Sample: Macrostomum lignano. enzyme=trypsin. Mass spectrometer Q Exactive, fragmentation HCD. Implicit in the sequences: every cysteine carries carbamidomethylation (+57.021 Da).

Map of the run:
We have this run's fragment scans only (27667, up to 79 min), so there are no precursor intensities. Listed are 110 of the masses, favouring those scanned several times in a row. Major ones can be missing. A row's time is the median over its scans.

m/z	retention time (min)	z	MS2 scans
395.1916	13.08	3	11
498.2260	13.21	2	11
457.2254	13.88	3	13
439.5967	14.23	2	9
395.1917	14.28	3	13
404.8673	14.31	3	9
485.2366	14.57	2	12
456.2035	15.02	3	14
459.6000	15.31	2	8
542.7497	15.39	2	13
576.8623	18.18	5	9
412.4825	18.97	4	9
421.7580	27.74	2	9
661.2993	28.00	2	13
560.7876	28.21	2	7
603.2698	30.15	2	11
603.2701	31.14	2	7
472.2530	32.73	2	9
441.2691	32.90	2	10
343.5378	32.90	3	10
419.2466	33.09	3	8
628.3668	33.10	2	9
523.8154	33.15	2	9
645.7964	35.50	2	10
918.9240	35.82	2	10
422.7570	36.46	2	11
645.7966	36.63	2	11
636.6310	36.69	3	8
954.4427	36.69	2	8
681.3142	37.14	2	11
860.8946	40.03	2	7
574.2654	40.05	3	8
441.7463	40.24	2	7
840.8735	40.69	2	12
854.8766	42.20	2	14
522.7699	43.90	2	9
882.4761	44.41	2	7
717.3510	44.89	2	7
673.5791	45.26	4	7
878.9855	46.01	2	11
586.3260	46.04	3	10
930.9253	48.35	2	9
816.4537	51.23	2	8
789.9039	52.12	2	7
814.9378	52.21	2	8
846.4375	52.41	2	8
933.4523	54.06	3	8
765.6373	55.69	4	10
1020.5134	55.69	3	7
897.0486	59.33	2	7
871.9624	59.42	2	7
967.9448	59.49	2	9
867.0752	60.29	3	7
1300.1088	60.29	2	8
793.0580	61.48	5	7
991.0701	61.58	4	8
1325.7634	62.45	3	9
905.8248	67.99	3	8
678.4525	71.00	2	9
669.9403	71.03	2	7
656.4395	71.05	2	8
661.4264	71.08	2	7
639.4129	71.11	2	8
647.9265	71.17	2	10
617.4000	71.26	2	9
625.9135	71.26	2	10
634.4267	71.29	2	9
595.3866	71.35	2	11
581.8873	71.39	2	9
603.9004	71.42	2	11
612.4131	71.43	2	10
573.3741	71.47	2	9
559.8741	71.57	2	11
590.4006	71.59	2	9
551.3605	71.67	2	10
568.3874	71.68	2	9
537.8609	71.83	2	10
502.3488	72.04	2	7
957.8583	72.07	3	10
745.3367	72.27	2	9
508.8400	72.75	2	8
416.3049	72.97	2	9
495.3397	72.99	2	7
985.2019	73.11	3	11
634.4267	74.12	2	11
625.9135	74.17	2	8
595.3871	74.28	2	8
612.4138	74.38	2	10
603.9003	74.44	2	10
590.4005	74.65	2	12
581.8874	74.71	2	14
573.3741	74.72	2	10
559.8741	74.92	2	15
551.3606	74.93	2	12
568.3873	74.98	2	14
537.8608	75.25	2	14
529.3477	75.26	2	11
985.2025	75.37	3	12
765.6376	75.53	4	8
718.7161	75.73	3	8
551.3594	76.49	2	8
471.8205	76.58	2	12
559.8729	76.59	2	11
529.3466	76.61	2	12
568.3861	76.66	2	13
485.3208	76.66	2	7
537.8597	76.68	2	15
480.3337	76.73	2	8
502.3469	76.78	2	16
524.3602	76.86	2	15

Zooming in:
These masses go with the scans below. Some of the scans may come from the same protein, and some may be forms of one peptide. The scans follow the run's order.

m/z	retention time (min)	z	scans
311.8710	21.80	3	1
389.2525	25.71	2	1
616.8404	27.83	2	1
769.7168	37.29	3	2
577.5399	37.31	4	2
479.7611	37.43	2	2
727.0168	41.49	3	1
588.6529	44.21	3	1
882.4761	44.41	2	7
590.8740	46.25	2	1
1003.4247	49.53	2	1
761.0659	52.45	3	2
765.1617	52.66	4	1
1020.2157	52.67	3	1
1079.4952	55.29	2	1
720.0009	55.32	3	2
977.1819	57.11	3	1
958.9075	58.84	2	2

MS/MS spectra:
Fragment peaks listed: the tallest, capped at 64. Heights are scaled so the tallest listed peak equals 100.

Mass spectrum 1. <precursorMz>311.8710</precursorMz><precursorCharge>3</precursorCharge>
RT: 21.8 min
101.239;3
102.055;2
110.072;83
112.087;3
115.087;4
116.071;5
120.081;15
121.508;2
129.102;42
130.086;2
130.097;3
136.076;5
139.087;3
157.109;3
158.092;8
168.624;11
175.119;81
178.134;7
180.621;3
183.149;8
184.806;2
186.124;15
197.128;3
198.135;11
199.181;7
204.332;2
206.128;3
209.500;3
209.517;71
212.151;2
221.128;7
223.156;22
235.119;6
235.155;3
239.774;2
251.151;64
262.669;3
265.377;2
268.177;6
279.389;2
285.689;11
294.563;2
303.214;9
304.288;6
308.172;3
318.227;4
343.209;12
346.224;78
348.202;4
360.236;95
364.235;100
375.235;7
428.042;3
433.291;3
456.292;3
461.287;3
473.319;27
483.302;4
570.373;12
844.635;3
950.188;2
Peak labels:
y1 +R	175.12
y2 +K	303.21
y3 +G	360.24
y3(2+)	180.62
y4 +L	473.32
y5 +P	570.37
y5(2+)	285.69
b2 +HL	251.15
b3 +I	364.24
b4 +P	461.29
y1-H2O	157.11
y1-NH3	158.09
y3-NH3	343.21
y4-NH3	456.29
b3-H2O	346.22
a2	223.16
a4	433.29
int(GK)	186.12
imm. H	110.07
imm. R-NH3	112.09
Best hit: HLIPLGKR
Reliability: favoured
Runners-up: HLLPLGKR [outside chance]
Mass alone cannot separate the I and L versions.

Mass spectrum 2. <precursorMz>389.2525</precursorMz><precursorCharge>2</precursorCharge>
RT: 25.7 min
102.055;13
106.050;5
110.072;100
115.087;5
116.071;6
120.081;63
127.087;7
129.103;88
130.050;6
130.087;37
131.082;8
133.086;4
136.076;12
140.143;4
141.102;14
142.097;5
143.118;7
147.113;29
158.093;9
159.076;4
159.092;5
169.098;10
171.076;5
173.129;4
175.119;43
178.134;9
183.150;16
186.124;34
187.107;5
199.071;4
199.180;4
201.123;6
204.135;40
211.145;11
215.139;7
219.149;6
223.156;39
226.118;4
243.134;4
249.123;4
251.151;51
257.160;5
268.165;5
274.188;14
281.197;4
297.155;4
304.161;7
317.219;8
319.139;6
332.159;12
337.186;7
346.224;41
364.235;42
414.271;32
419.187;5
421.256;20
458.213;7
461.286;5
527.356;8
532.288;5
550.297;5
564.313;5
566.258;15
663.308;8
Peak labels:
y1 +K	147.11
y2 +G	204.14
y3 +L	317.22
y4 +P	414.27
y5 +I	527.36
b2 +HL	251.15
b3 +I	364.24
b4 +P	461.29
y1-H2O	129.10
y1-NH3	130.09
y2-H2O	186.12
y2-NH3	187.11
b3-H2O	346.22
a2	223.16
int(IP-CO)	183.15
int(IP)	211.15
int(PLG)	268.17
imm. H	110.07
Best hit: HLIPLGK
Reliability: favoured
Runners-up: HLLPLGK [outside chance]
Mass alone cannot separate the I and L versions.

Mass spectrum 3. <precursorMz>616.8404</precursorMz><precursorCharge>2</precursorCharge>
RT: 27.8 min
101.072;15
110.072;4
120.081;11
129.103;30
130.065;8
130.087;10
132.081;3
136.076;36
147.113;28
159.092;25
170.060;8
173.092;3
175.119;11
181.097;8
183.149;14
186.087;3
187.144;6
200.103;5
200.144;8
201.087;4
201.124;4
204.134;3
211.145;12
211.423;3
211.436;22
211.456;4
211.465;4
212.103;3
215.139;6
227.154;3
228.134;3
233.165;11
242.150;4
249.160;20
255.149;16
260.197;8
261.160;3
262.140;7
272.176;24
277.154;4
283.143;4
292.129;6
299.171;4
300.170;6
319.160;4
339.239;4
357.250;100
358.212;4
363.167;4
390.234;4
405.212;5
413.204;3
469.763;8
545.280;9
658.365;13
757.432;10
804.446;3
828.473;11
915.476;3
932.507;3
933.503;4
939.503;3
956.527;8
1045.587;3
Peak labels:
y1 +R	175.12
y4 +NQQ	545.28
y5 +L	658.37
y6 +V	757.43
y7 +A	828.47
y8 +Q	956.53
b2 +LY	277.15
b3 +Q	405.21
y8-NH3	939.50
a2	249.16
int(QAV)	299.17
int(YQA)	363.17
imm. Q	101.07
imm. Y	136.08
Best hit: LYQAVLNQQR
Reliability: probable
Runners-up: none found
Apparently also in the isolation window: WLQETALKDK [z=2] - y1 147.11, y2 262.14, b2 300.17, y3 390.23, y7 804.45, y8 932.51, y9 1045.59

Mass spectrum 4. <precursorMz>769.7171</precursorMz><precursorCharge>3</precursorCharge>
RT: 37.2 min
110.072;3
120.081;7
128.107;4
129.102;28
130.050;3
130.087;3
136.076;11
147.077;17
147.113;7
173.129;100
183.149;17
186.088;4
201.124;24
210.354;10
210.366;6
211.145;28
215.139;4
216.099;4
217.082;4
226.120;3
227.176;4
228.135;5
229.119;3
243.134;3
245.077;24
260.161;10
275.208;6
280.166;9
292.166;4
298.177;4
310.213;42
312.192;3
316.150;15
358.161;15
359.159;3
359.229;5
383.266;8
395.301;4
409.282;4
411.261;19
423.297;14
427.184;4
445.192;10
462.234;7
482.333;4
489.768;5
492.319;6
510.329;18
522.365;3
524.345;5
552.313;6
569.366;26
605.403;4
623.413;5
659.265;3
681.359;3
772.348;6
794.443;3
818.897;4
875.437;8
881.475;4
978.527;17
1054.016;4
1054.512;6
Peak labels:
y1 +K	147.11
y2 +K	275.21
y4 +NY	552.31
y5 +E	681.36
y6 +L	794.44
y7 +S	881.48
y8 +P	978.53
y8(2+)	489.77
y14(2+)	818.90
y15(2+) +L	875.44
y18(2+) +DEI	1054.02
b2 +SL	201.12
b3 +D	316.15
b4 +E	445.19
y1-H2O	129.10
y1-NH3	130.09
b4-H2O	427.18
a2	173.13
int(PSL-H2O)	280.17
int(PSL)	298.18
int(LDE)	358.16
int(DKD)	359.16
imm. Y	136.08
y18(2+) isotope	1054.51
Best hit: SLDEILNADKDDPSLENYKK
Reliability: secure
Runners-up: none found

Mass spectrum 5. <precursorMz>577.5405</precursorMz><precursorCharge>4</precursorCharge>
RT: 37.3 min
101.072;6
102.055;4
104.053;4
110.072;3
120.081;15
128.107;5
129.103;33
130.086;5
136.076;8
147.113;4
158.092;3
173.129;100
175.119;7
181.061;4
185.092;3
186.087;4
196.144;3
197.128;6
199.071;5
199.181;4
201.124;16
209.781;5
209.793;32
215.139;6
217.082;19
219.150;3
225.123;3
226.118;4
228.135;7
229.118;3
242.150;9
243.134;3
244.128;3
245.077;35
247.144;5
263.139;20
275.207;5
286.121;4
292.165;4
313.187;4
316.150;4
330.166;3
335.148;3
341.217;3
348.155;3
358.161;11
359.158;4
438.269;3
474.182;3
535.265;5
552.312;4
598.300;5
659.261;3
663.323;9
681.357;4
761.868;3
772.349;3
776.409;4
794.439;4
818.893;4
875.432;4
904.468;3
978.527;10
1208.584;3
The same neutral mass as scan 4, at another charge and at about the same time. Recurring here: scan 4's y1, y2, y4, y5, y6, y8, y14(2+) and y15(2+).
Peak labels:
y1 +K	147.11
y2 +K	275.21
y3 +Y	438.27
y4 +N	552.31
y5 +E	681.36
y6 +L	794.44
y8 +PS	978.53
y10 +DD	1208.58
y13(2+) +ADK	761.87
y14(2+) +N	818.89
y15(2+) +L	875.43
b2 +SL	201.12
b3 +D	316.15
y1-H2O	129.10
y1-NH3	130.09
a2	173.13
int(SLE)	330.17
int(ILN)	341.22
int(LDE)	358.16
int(DKD)	359.16
int(DKDD)	474.18
imm. E	102.06
imm. Y	136.08
Best hit: SLDEILNADKDDPSLENYKK
Reliability: secure
Runners-up: none found

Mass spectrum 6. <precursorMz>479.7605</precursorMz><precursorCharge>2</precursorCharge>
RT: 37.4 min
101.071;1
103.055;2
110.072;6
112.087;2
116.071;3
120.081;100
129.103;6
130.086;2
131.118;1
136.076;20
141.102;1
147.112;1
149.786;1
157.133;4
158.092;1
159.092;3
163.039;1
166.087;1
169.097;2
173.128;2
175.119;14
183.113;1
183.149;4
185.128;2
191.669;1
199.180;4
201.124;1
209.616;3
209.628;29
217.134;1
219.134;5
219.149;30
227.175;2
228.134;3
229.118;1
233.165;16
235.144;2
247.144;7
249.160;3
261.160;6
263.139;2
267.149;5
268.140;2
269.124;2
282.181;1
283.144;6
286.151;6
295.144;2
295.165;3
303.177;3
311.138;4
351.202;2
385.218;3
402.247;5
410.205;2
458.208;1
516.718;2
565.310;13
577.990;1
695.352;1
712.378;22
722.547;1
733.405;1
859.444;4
Peak labels:
y1 +R	175.12
y2 +Q	303.18
y3 +V	402.25
y4 +Y	565.31
y5 +F	712.38
y6 +F	859.44
b2 +VF	247.14
y1-NH3	158.09
y2-NH3	286.15
y3-NH3	385.22
y5-NH3	695.35
a2	219.15
int(VQ)	228.13
int(YV-CO)	235.14
int(YV)	263.14
int(FF-CO)	267.15
int(FY-CO)	283.14
int(FF)	295.14
int(FY)	311.14
int(FYV)	410.21
int(FFY)	458.21
imm. Q	101.07
imm. R-NH3	112.09
imm. F	120.08
imm. Y	136.08
Best hit: VFFYVQR
Reliability: secure
Runners-up: none found

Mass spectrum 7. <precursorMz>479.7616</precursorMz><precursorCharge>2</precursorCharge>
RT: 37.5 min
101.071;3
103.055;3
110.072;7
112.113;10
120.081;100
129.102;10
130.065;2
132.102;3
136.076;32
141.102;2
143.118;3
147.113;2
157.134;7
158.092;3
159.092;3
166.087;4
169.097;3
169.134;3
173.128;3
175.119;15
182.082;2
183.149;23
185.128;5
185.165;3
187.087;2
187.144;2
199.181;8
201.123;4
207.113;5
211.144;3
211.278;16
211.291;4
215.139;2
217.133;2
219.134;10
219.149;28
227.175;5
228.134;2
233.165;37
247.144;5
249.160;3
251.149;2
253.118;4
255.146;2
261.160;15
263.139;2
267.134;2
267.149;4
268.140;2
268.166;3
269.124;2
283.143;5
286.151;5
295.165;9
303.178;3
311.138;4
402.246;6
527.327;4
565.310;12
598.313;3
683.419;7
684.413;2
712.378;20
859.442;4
The same precursor as scan 6 and at about the same time. The peaks in common include scan 6's b2, y1, y2, y3, y4, y5 and y6.
Peak labels:
y1 +R	175.12
y2 +Q	303.18
y3 +V	402.25
y4 +Y	565.31
y5 +F	712.38
y6 +F	859.44
b2 +VF	247.14
y1-NH3	158.09
y2-NH3	286.15
a2	219.15
int(VQ)	228.13
int(YV)	263.14
int(FY-CO)	283.14
int(FY)	311.14
imm. Q	101.07
imm. F	120.08
imm. Y	136.08
Best hit: VFFYVQR
Reliability: secure
Runners-up: none found

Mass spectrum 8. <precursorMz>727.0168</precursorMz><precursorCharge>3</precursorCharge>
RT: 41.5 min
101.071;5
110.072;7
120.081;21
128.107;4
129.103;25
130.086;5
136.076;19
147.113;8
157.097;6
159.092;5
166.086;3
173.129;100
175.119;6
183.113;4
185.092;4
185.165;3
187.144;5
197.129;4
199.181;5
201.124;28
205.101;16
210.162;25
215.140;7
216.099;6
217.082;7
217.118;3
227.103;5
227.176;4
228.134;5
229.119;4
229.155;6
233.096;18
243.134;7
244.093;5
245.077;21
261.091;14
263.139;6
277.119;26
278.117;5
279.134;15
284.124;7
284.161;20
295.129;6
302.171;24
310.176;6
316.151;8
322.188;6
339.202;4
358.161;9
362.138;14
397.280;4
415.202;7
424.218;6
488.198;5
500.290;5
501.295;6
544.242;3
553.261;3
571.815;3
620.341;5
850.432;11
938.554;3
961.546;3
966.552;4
Relative to scan 4, the neutral mass is about 128.10 Da lighter. Shared peaks include scan 4's b2, b3 and y1. Moved by the same mass: that scan's y4 to 424.22 (y3 here), y5 to 553.26 (y4 here), y8 to 850.43 (y7 here).
Peak labels:
y1 +K	147.11
y2 +Y	310.18
y3 +N	424.22
y4 +E	553.26
y7 +PSL	850.43
b2 +SL	201.12
b3 +D	316.15
y1-H2O	129.10
y1-NH3	130.09
b2-H2O	183.11
a2	173.13
int(LDE)	358.16
imm. Y	136.08
Best hit: SLDEILNADKDDPSLENYK
Reliability: probable
Runners-up: none found

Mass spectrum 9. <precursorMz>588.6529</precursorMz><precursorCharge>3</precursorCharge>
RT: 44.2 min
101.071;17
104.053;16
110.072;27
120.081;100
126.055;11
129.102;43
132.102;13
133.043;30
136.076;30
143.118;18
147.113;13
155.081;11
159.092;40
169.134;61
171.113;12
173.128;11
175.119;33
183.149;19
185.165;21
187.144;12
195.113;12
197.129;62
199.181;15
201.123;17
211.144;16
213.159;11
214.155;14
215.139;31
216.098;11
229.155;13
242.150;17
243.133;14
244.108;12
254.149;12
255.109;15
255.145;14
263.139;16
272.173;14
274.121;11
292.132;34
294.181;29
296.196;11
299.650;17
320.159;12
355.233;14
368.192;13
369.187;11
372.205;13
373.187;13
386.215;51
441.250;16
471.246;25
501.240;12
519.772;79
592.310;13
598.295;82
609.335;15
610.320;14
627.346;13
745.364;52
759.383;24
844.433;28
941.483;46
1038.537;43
Peak labels:
y1 +R	175.12
y2 +P	272.17
y3 +N	386.22
y4 +D	501.24
y5 +P	598.30
y5(2+)	299.65
y6 +F	745.36
y6(2+)	373.19
y7 +V	844.43
y8 +P	941.48
y8(2+)	471.25
y9 +P	1038.54
y9(2+)	519.77
b2 +QL	242.15
b3 +L	355.23
b6 +GNT	627.35
y2-NH3	255.15
y3-NH3	369.19
b6-H2O	609.34
b6-NH3	610.32
a1	101.07
a2	214.16
int(LG-CO)	143.12
int(VP-CO)	169.13
int(LG)	171.11
int(TV-CO)	173.13
int(PP)	195.11
int(VP)	197.13
int(TV)	201.12
int(NT)	216.10
int(VPP)	294.18
int(PPVF)	441.25
imm. F	120.08
Best hit: QLLGNTVPPVFPDNPR
Reliability: secure
Runners-up: none found

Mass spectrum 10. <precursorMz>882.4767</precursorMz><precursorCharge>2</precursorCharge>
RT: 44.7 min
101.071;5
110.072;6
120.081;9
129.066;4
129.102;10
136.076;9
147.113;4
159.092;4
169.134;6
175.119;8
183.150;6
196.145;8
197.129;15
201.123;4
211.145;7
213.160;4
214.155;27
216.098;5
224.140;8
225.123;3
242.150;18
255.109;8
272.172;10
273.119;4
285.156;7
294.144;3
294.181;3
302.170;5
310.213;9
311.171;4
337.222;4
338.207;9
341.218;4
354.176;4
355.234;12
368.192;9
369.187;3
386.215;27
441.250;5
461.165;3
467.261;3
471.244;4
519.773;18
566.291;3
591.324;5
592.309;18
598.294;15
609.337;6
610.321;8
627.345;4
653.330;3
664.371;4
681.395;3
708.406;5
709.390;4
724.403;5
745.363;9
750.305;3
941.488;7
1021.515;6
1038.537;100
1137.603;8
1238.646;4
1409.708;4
The same neutral mass as scan 9, in a different charge state and at about the same time. Shared peaks include scan 9's y2, y3, y5, y6, y8, y8(2+), y9 and y9(2+).
Peak labels:
y1 +R	175.12
y2 +P	272.17
y3 +N	386.22
y5 +PD	598.29
y6 +F	745.36
y8 +PV	941.49
y8(2+)	471.24
y9 +P	1038.54
y9(2+)	519.77
y10 +V	1137.60
y11 +T	1238.65
y13 +GN	1409.71
b2 +QL	242.15
b3 +L	355.23
b6 +GNT	627.35
y3-NH3	369.19
y9-NH3	1021.52
b2-H2O	224.14
b2-NH3	225.12
b3-H2O	337.22
b3-NH3	338.21
b6-H2O	609.34
b6-NH3	610.32
b7-H2O	708.41
b7-NH3	709.39
a1	101.07
a2	214.16
int(VP-CO)	169.13
int(VP)	197.13
int(TV)	201.12
int(NT)	216.10
int(GNT-H2O)	255.11
int(GNT)	273.12
int(LGN)	285.16
int(VPP)	294.18
int(PPVF)	441.25
int(PPVFPD)	653.33
imm. F	120.08
Best hit: QLLGNTVPPVFPDNPR
Reliability: secure
Runners-up: none found

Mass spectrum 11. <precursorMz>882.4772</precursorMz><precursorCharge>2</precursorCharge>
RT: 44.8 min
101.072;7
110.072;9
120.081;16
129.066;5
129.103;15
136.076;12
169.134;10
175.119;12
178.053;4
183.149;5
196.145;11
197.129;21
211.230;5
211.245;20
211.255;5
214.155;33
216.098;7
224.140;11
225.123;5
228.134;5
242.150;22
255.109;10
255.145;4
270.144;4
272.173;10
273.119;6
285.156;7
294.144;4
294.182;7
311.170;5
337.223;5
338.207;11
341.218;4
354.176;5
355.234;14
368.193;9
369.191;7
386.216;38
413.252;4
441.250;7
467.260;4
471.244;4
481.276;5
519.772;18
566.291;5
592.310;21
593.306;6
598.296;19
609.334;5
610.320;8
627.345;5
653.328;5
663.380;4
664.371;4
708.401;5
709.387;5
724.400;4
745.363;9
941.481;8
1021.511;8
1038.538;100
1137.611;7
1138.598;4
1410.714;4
Same precursor as scan 10 and at about the same time. Recurring here: that scan's y3, y5, y6, y8, y8(2+), y9, y9(2+) and y10.
Peak labels:
y1 +R	175.12
y2 +P	272.17
y3 +N	386.22
y5 +PD	598.30
y6 +F	745.36
y8 +PV	941.48
y8(2+)	471.24
y9 +P	1038.54
y9(2+)	519.77
y10 +V	1137.61
b2 +QL	242.15
b3 +L	355.23
b6 +GNT	627.35
y2-NH3	255.15
y3-NH3	369.19
y9-NH3	1021.51
b2-H2O	224.14
b2-NH3	225.12
b3-H2O	337.22
b3-NH3	338.21
b6-H2O	609.33
b6-NH3	610.32
b7-H2O	708.40
b7-NH3	709.39
a1	101.07
a2	214.16
int(VP-CO)	169.13
int(VP)	197.13
int(NT)	216.10
int(GNT-H2O)	255.11
int(GNT)	273.12
int(LGN)	285.16
int(VPP)	294.18
int(PPVF)	441.25
int(PPVFPD)	653.33
imm. F	120.08
Best hit: QLLGNTVPPVFPDNPR
Reliability: secure
Runners-up: none found

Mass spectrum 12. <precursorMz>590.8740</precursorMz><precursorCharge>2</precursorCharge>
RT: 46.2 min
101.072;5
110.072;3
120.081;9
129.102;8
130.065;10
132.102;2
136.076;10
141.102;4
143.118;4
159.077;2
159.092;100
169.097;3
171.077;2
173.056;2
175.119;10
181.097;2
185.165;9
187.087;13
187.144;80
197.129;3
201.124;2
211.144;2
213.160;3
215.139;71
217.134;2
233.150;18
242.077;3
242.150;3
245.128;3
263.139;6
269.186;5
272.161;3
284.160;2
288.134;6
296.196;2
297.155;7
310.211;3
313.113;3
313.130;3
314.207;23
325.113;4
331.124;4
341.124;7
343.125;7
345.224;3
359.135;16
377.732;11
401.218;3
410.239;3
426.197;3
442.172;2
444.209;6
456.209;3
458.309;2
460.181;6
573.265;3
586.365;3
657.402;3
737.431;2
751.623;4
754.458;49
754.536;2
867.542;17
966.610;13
Peak labels:
y1 +R	175.12
y3 +GL	345.22
y4 +L	458.31
y5 +Q	586.37
y6 +A	657.40
y7 +P	754.46
y7(2+)	377.73
y8 +L	867.54
y9 +V	966.61
b2 +TL	215.14
b3 +V	314.21
y7-NH3	737.43
b2-H2O	197.13
b3-H2O	296.20
a2	187.14
int(PA-CO)	141.10
int(PA)	169.10
int(LV-CO)	185.17
int(LP)	211.14
int(LV)	213.16
int(QL)	242.15
int(PAQ)	297.16
int(VLP)	310.21
int(LPAQ)	410.24
imm. Q	101.07
Best hit: TLVLPAQLGLR
Reliability: secure
Runners-up: none found

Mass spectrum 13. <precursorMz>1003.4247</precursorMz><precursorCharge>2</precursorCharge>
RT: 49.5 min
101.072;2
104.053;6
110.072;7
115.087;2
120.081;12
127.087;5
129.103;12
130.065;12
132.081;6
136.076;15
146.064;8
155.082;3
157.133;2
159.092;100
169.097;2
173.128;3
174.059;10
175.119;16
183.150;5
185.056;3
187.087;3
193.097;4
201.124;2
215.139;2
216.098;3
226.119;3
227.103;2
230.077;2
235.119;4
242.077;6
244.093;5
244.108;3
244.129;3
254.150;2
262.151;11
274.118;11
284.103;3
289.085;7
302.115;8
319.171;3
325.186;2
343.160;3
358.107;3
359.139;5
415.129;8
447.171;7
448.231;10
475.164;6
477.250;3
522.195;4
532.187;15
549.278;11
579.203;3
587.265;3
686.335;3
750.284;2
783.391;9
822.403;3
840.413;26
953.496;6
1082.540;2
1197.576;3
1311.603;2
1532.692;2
Peak labels:
y1 +R	175.12
y2 +S	262.15
y3 +W	448.23
y4 +T	549.28
y5 +H	686.34
y6 +P	783.39
y7 +G	840.41
y8 +I	953.50
y8(2+)	477.25
y9 +E	1082.54
y11 +DN	1311.60
b1 +(ac)-M	174.06
b2 +D	289.09
b3 +W	475.16
b4 +G	532.19
y7-H2O	822.40
a1	146.06
a3	447.17
int(GP-CO)	127.09
int(GP)	155.08
int(NE-CO)	216.10
int(DN)	230.08
int(PH)	235.12
int(NE)	244.09
int(WG)	244.11
int(WS)	274.12
int(DW)	302.12
int(DWG)	359.14
imm. M	104.05
imm. H	110.07
imm. Y	136.08
imm. W	159.09
Best hit: (ac)-MDWGYDNEIGPHTWSR
Reliability: secure
Runners-up: none found

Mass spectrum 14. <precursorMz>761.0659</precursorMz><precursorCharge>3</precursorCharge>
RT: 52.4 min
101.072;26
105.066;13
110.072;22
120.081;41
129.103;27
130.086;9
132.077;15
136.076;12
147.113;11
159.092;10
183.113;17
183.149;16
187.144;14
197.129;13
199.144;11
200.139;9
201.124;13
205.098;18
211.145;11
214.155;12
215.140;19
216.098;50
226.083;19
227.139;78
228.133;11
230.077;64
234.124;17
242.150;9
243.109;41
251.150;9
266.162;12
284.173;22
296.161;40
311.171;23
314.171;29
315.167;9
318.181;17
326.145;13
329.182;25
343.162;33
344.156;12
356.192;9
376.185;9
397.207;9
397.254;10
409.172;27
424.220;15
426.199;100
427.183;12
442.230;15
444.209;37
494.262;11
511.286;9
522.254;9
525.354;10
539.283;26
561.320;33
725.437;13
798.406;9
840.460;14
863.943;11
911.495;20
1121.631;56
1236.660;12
Peak labels:
y1 +K	147.11
y2 +H	284.17
y3 +L	397.25
y4 +K	525.35
y6 +AE	725.44
y7 +D	840.46
y8 +A	911.50
y10 +PL	1121.63
y10(2+)	561.32
y11 +D	1236.66
y15(2+)	863.94
b2 +(ac)-AL	227.14
b3 +S	314.17
b4 +Q	442.23
y1-H2O	129.10
y1-NH3	130.09
y2-H2O	266.16
y14-NH3(2+)	798.41
b3-H2O	296.16
b4-H2O	424.22
a2	199.14
int(LSQ-H2O)	311.17
int(NQT-H2O)	326.15
int(LSQ)	329.18
int(NQT)	344.16
int(QIN)	356.19
int(DPLA)	397.21
int(DAEK)	444.21
imm. Q	101.07
imm. H	110.07
imm. F	120.08
Best hit: (ac)-ALSQINQTFDPLADAEKLHK
Reliability: secure
Runners-up: none found

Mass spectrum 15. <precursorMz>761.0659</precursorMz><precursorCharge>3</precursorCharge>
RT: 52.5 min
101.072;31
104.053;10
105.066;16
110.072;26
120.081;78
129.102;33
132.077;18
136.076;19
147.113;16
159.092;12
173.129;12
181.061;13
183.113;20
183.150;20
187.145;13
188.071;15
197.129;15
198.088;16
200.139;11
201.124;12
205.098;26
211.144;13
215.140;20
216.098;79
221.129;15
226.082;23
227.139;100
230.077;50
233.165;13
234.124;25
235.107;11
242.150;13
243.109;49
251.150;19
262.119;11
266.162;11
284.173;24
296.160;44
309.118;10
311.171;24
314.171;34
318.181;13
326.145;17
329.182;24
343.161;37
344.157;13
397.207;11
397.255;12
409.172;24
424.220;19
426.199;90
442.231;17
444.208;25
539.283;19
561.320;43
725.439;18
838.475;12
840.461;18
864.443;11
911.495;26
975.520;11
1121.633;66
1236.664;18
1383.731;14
The same precursor as scan 14 and at about the same time. Recurring here: scan 14's y1, y2, y3, y7, y8, y10, y10(2+) and y11.
Peak labels:
y1 +K	147.11
y2 +H	284.17
y3 +L	397.26
y7	840.46
y8 +A	911.50
y10 +PL	1121.63
y10(2+)	561.32
y11 +D	1236.66
y12 +F	1383.73
b2 +(ac)-AL	227.14
b3 +S	314.17
b4 +Q	442.23
y1-H2O	129.10
y2-H2O	266.16
b3-H2O	296.16
b4-H2O	424.22
int(LSQ-H2O)	311.17
int(NQT-H2O)	326.15
int(LSQ)	329.18
int(NQT)	344.16
int(DPLA)	397.21
int(DAEK)	444.21
imm. Q	101.07
imm. H	110.07
imm. F	120.08
Best hit: (ac)-ALSQINQTFDPLADAEKLHK
Reliability: secure
Runners-up: none found

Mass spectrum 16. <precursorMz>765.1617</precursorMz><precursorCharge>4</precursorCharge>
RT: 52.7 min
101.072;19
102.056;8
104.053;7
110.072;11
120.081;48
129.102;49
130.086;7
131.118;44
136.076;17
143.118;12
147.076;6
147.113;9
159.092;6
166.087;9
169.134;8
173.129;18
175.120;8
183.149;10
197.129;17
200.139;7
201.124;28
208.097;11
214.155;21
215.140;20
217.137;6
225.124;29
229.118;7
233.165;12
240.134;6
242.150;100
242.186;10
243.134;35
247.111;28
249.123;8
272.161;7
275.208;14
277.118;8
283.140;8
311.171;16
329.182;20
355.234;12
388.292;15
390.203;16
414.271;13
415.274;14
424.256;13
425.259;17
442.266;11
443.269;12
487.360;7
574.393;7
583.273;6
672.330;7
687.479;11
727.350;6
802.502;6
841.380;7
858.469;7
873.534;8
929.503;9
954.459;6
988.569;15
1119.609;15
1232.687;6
Peak labels:
y1 +K	147.11
y2 +K	275.21
y3 +L	388.29
y4 +V	487.36
y5 +S	574.39
y6 +L	687.48
y7 +D	802.50
y8 +A	873.53
y9 +D	988.57
y10 +M	1119.61
y11 +L	1232.69
b2 +IQ	242.15
b3 +I	355.23
y1-H2O	129.10
y1-NH3	130.09
b2-NH3	225.12
a2	214.16
int(PAN)	283.14
int(IEF)	390.20
imm. Q	101.07
imm. E	102.06
imm. M	104.05
imm. F	120.08
Best hit: IQIEFLGESREPANIQLMDADLSVLKK
Reliability: secure
Runners-up: none found

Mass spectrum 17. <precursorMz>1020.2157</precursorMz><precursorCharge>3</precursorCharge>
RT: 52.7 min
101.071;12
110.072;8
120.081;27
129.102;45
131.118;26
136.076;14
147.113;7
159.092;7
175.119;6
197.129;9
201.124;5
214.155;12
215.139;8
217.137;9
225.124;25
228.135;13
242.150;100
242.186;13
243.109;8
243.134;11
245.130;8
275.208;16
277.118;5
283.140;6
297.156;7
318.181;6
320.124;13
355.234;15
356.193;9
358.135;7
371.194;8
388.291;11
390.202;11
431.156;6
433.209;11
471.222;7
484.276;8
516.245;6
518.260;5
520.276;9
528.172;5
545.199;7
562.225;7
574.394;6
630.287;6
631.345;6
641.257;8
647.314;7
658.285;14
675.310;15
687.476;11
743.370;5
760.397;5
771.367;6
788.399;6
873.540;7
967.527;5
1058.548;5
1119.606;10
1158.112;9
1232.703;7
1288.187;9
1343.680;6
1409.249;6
Peak labels:
y1 +K	147.11
y2 +K	275.21
y3 +L	388.29
y5 +SV	574.39
y6 +L	687.48
y8 +AD	873.54
y10 +MD	1119.61
y11 +L	1232.70
b2 +IQ	242.15
b3 +I	355.23
b4 +E	484.28
b5 +F	631.35
y1-H2O	129.10
y24-NH3(2+)	1343.68
b2-NH3	225.12
a2	214.16
int(PAN)	283.14
int(FLG)	318.18
int(NIQ)	356.19
int(QIE)	371.19
int(IEF)	390.20
int(QIEF)	518.26
imm. Q	101.07
imm. F	120.08
Best hit: IQIEFLGESREPANIQLMDADLSVLKK as its M+1 isotope
Reliability: favoured
Runners-up: IQIEFLGESREPAN(deam)IQLMDADLSVLKK [outside chance]
Deamidation and a 13C precursor both add about 1 Da.

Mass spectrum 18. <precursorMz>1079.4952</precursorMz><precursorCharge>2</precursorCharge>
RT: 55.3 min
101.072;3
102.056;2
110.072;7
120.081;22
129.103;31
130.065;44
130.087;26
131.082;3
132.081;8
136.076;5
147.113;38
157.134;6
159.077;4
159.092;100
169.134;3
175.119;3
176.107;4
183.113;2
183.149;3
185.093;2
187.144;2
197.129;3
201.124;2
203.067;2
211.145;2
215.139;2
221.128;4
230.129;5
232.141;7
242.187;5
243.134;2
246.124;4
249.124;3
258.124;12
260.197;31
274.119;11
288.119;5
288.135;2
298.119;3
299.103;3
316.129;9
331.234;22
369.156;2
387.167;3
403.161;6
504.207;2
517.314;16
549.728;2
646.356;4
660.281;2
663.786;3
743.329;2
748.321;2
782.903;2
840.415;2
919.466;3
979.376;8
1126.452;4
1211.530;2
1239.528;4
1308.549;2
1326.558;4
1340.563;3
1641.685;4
Peak labels:
y1 +K	147.11
y2 +I	260.20
y3 +A	331.23
y4 +W	517.31
y5 +E	646.36
y7 +SW	919.47
y12(2+)	782.90
y13(2+) +D	840.42
b2 +FT	249.12
b8	979.38
b9 +F	1126.45
b10 +L	1239.53
b11 +S	1326.56
b11(2+)	663.79
b13 +WE	1641.69
y1-H2O	129.10
y1-NH3	130.09
y2-H2O	242.19
b11-H2O	1308.55
a2	221.13
a10	1211.53
int(LS-H2O)	183.11
int(LS)	201.12
int(WA-CO)	230.13
int(SW-CO)	246.12
int(WA)	258.12
int(SW)	274.12
int(WE-CO)	288.14
int(WE-H2O)	298.12
int(WE)	316.13
int(EWA-H2O)	369.16
int(EWA)	387.17
int(SWE)	403.16
imm. E	102.06
imm. F	120.08
imm. W	159.09
Best hit: FTDDDRNDFLSWEWAIK
Reliability: secure
Runners-up: none found

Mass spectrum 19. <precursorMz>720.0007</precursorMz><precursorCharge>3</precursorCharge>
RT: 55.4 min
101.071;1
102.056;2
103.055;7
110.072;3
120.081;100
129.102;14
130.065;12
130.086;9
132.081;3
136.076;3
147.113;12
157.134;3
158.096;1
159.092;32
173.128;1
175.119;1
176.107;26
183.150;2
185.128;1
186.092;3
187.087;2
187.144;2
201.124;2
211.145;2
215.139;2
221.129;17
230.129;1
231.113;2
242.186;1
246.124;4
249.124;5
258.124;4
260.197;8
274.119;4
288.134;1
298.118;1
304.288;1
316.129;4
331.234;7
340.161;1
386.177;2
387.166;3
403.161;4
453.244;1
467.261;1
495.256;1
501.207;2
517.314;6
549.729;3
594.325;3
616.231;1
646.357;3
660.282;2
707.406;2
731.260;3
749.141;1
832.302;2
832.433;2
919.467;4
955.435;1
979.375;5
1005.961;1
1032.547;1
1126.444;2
Same neutral mass as scan 18, at another charge and at about the same time. Shared peaks include that scan's b8, b9, y1, y2, y3, y4, y5 and y7.
Peak labels:
y1 +K	147.11
y2 +I	260.20
y3 +A	331.23
y4 +W	517.31
y5 +E	646.36
y6 +W	832.43
y7 +S	919.47
y8 +L	1032.55
y15(2+)	955.44
y16(2+) +T	1005.96
b2 +FT	249.12
b8	979.38
b9 +F	1126.44
y1-H2O	129.10
y1-NH3	130.09
y2-H2O	242.19
b2-H2O	231.11
a2	221.13
int(AI-CO)	157.13
int(LS-CO)	173.13
int(AI)	185.13
int(LS)	201.12
int(WA-CO)	230.13
int(SW-CO)	246.12
int(WA)	258.12
int(SW)	274.12
int(WE-CO)	288.13
int(WE-H2O)	298.12
int(WE)	316.13
int(DRN)	386.18
int(EWA)	387.17
int(SWE)	403.16
int(DDRN)	501.21
imm. E	102.06
imm. F	120.08
imm. W	159.09
Best hit: FTDDDRNDFLSWEWAIK
Reliability: secure
Runners-up: none found

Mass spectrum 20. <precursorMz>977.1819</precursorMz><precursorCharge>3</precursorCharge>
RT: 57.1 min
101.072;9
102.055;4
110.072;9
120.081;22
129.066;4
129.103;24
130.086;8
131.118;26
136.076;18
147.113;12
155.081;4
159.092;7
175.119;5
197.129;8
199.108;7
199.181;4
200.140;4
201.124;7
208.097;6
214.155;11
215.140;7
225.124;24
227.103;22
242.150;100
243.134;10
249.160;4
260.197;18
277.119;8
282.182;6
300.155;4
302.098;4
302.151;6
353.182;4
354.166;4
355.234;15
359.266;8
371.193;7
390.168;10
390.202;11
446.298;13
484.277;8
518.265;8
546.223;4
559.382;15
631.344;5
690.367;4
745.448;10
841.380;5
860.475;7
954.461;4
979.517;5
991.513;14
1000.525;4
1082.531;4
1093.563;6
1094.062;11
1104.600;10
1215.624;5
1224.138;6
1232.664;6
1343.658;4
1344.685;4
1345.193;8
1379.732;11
Compared with scan 16, this peptide measures about 128.09 Da lighter. Shared peaks include scan 16's b2, b3 and y1. Moved by the same mass: that scan's y3 to 260.20 (y2 here), y4 to 359.27 (y3 here), y5 to 446.30 (y4 here), y6 to 559.38 (y5 here), y8 to 745.45 (y7 here).
Peak labels:
y1 +K	147.11
y2 +L	260.20
y3 +V	359.27
y4 +S	446.30
y5 +L	559.38
y7 +AD	745.45
y8 +D	860.48
y9 +M	991.51
y10 +L	1104.60
y11 +Q	1232.66
y18(2+)	1000.53
y20(2+) +GE	1093.56
b2 +IQ	242.15
b3 +I	355.23
b4 +E	484.28
b5 +F	631.34
y1-H2O	129.10
y1-NH3	130.09
y4-NH3(2+)	215.14
y11-NH3	1215.62
b2-NH3	225.12
a2	214.16
int(EP-CO)	199.11
int(LS)	201.12
int(EP)	227.10
int(IE)	243.13
int(EF)	277.12
int(LGE)	300.16
int(DAD)	302.10
int(QIE-H2O)	353.18
int(QIE)	371.19
int(IEF)	390.20
int(QIEF)	518.27
imm. Q	101.07
imm. E	102.06
imm. F	120.08
y20(2+) isotope	1094.06
Best hit: IQIEFLGESREPANIQLMDADLSVLK
Reliability: secure
Runners-up: none found

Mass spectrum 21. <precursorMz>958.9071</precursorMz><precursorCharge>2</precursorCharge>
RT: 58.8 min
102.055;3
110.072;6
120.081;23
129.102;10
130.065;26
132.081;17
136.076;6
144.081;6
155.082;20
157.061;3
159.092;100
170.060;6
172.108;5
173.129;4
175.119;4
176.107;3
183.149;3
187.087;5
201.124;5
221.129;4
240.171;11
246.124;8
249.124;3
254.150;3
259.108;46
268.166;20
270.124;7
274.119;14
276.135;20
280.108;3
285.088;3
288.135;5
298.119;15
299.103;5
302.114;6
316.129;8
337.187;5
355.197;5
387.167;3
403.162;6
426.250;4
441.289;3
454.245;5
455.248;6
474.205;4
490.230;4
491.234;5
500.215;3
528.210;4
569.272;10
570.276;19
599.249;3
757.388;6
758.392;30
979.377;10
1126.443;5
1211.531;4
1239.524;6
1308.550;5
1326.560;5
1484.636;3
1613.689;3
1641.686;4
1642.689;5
Compared with scan 18, the neutral mass is about 241.18 Da lighter. Shared peaks include that scan's b2, b8, b9, b10, b11 and b13. Moved by the same mass: that scan's y4 to 276.14 (y2 here).
Peak labels:
y2 +WA	276.14
b2 +FT	249.12
b8	979.38
b9 +F	1126.44
b10 +L	1239.52
b11 +S	1326.56
b13 +WE	1641.69
y3-H2O	387.17
b11-H2O	1308.55
a2	221.13
a10	1211.53
a13	1613.69
int(SWE)	403.16
int(NDFL)	490.23
imm. E	102.06
imm. F	120.08
imm. W	159.09
b13 isotope	1642.69
Best hit: FTDDDRNDFLSWEWA
Reliability: probable
Runners-up: none found

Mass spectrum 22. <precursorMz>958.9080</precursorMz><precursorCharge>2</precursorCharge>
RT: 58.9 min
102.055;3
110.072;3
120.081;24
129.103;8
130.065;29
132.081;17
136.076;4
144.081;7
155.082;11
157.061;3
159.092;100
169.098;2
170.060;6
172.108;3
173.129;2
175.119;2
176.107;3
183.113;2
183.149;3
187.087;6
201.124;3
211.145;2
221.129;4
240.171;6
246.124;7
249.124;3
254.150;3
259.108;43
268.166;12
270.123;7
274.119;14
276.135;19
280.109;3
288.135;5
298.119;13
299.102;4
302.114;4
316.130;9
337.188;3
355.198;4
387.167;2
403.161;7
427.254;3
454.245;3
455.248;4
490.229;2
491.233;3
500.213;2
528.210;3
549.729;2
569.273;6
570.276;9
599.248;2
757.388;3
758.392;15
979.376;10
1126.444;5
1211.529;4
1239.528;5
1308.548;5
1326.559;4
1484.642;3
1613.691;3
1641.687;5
The same precursor as scan 21 and at about the same time. Recurring here: that scan's b2, b8, b9, b10, b11, b13 and y2.
Peak labels:
y2 +WA	276.14
b2 +FT	249.12
b8	979.38
b9 +F	1126.44
b10 +L	1239.53
b11 +S	1326.56
b13 +WE	1641.69
y3-H2O	387.17
b11-H2O	1308.55
a2	221.13
a10	1211.53
a13	1613.69
int(SWE)	403.16
int(NDFL)	490.23
imm. E	102.06
imm. F	120.08
imm. W	159.09
Best hit: FTDDDRNDFLSWEWA
Reliability: probable
Runners-up: none found

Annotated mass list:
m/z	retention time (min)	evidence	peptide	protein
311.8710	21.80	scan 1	HLIPLGKR (I or L uncertain)	Carbonic anhydrase (A0A267EQF4)
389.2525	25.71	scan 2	HLIPLGK (I or L uncertain)	Carbonic anhydrase (A0A267EQF4)
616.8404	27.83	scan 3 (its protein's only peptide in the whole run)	LYQAVLNQQR	AAA domain-containing protein (A0A1I8HMY8) (rests on one peptide)
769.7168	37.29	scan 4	SLDEILNADKDDPSLENYKK	Rho GDP-dissociation inhibitor 3 (A0A267FS27)
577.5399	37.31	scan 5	SLDEILNADKDDPSLENYKK	Rho GDP-dissociation inhibitor 3 (A0A267FS27)
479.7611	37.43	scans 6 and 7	VFFYVQR	Rho GDP-dissociation inhibitor 3 (A0A267FS27)
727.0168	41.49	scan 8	SLDEILNADKDDPSLENYK	Rho GDP-dissociation inhibitor 3 (A0A267FS27)
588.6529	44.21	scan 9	QLLGNTVPPVFPDNPR	Rho GDP-dissociation inhibitor 3 (A0A267FS27)
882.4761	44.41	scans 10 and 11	QLLGNTVPPVFPDNPR	Rho GDP-dissociation inhibitor 3 (A0A267FS27)
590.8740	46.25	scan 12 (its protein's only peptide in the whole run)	TLVLPAQLGLR	MPN domain-containing protein (A0A1I8JQ11) (rests on one peptide)
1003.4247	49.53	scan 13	(ac)-MDWGYDNEIGPHTWSR	Carbonic anhydrase (A0A267EQF4)
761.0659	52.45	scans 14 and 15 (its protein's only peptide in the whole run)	(ac)-ALSQINQTFDPLADAEKLHK	Uncharacterized protein (A0A267GB27) (rests on one peptide)
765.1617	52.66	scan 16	IQIEFLGESREPANIQLMDADLSVLKK	Rho GDP-dissociation inhibitor 3 (A0A267FS27)
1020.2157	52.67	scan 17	IQIEFLGESREPANIQLMDADLSVLKK as its M+1 isotope (uncertain)	Rho GDP-dissociation inhibitor 3 (A0A267FS27)
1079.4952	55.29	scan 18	FTDDDRNDFLSWEWAIK	Rho GDP-dissociation inhibitor 3 (A0A267FS27)
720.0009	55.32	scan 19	FTDDDRNDFLSWEWAIK	Rho GDP-dissociation inhibitor 3 (A0A267FS27)
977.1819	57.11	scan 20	IQIEFLGESREPANIQLMDADLSVLK	Rho GDP-dissociation inhibitor 3 (A0A267FS27)
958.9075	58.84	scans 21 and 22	FTDDDRNDFLSWEWA	Rho GDP-dissociation inhibitor 3 (A0A267FS27)

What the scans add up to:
- Scans 1, 2 and 13: 3 peptides of Carbonic anhydrase (BOX15_Mlig026784g1, A0A267EQF4). These scans cover residues 1-16 and 246-253 of its 262 residues.
- Scans 4, 5, 6, 7, 8, 9, 10, 11, 16, 17, 18, 19, 20, 21 and 22: 8 peptides of Rho GDP-dissociation inhibitor 3 (BOX15_Mlig000762g1, A0A267FS27). These scans cover residues 35-70, 77-103, 118-124 and 185-201 of its 208 residues.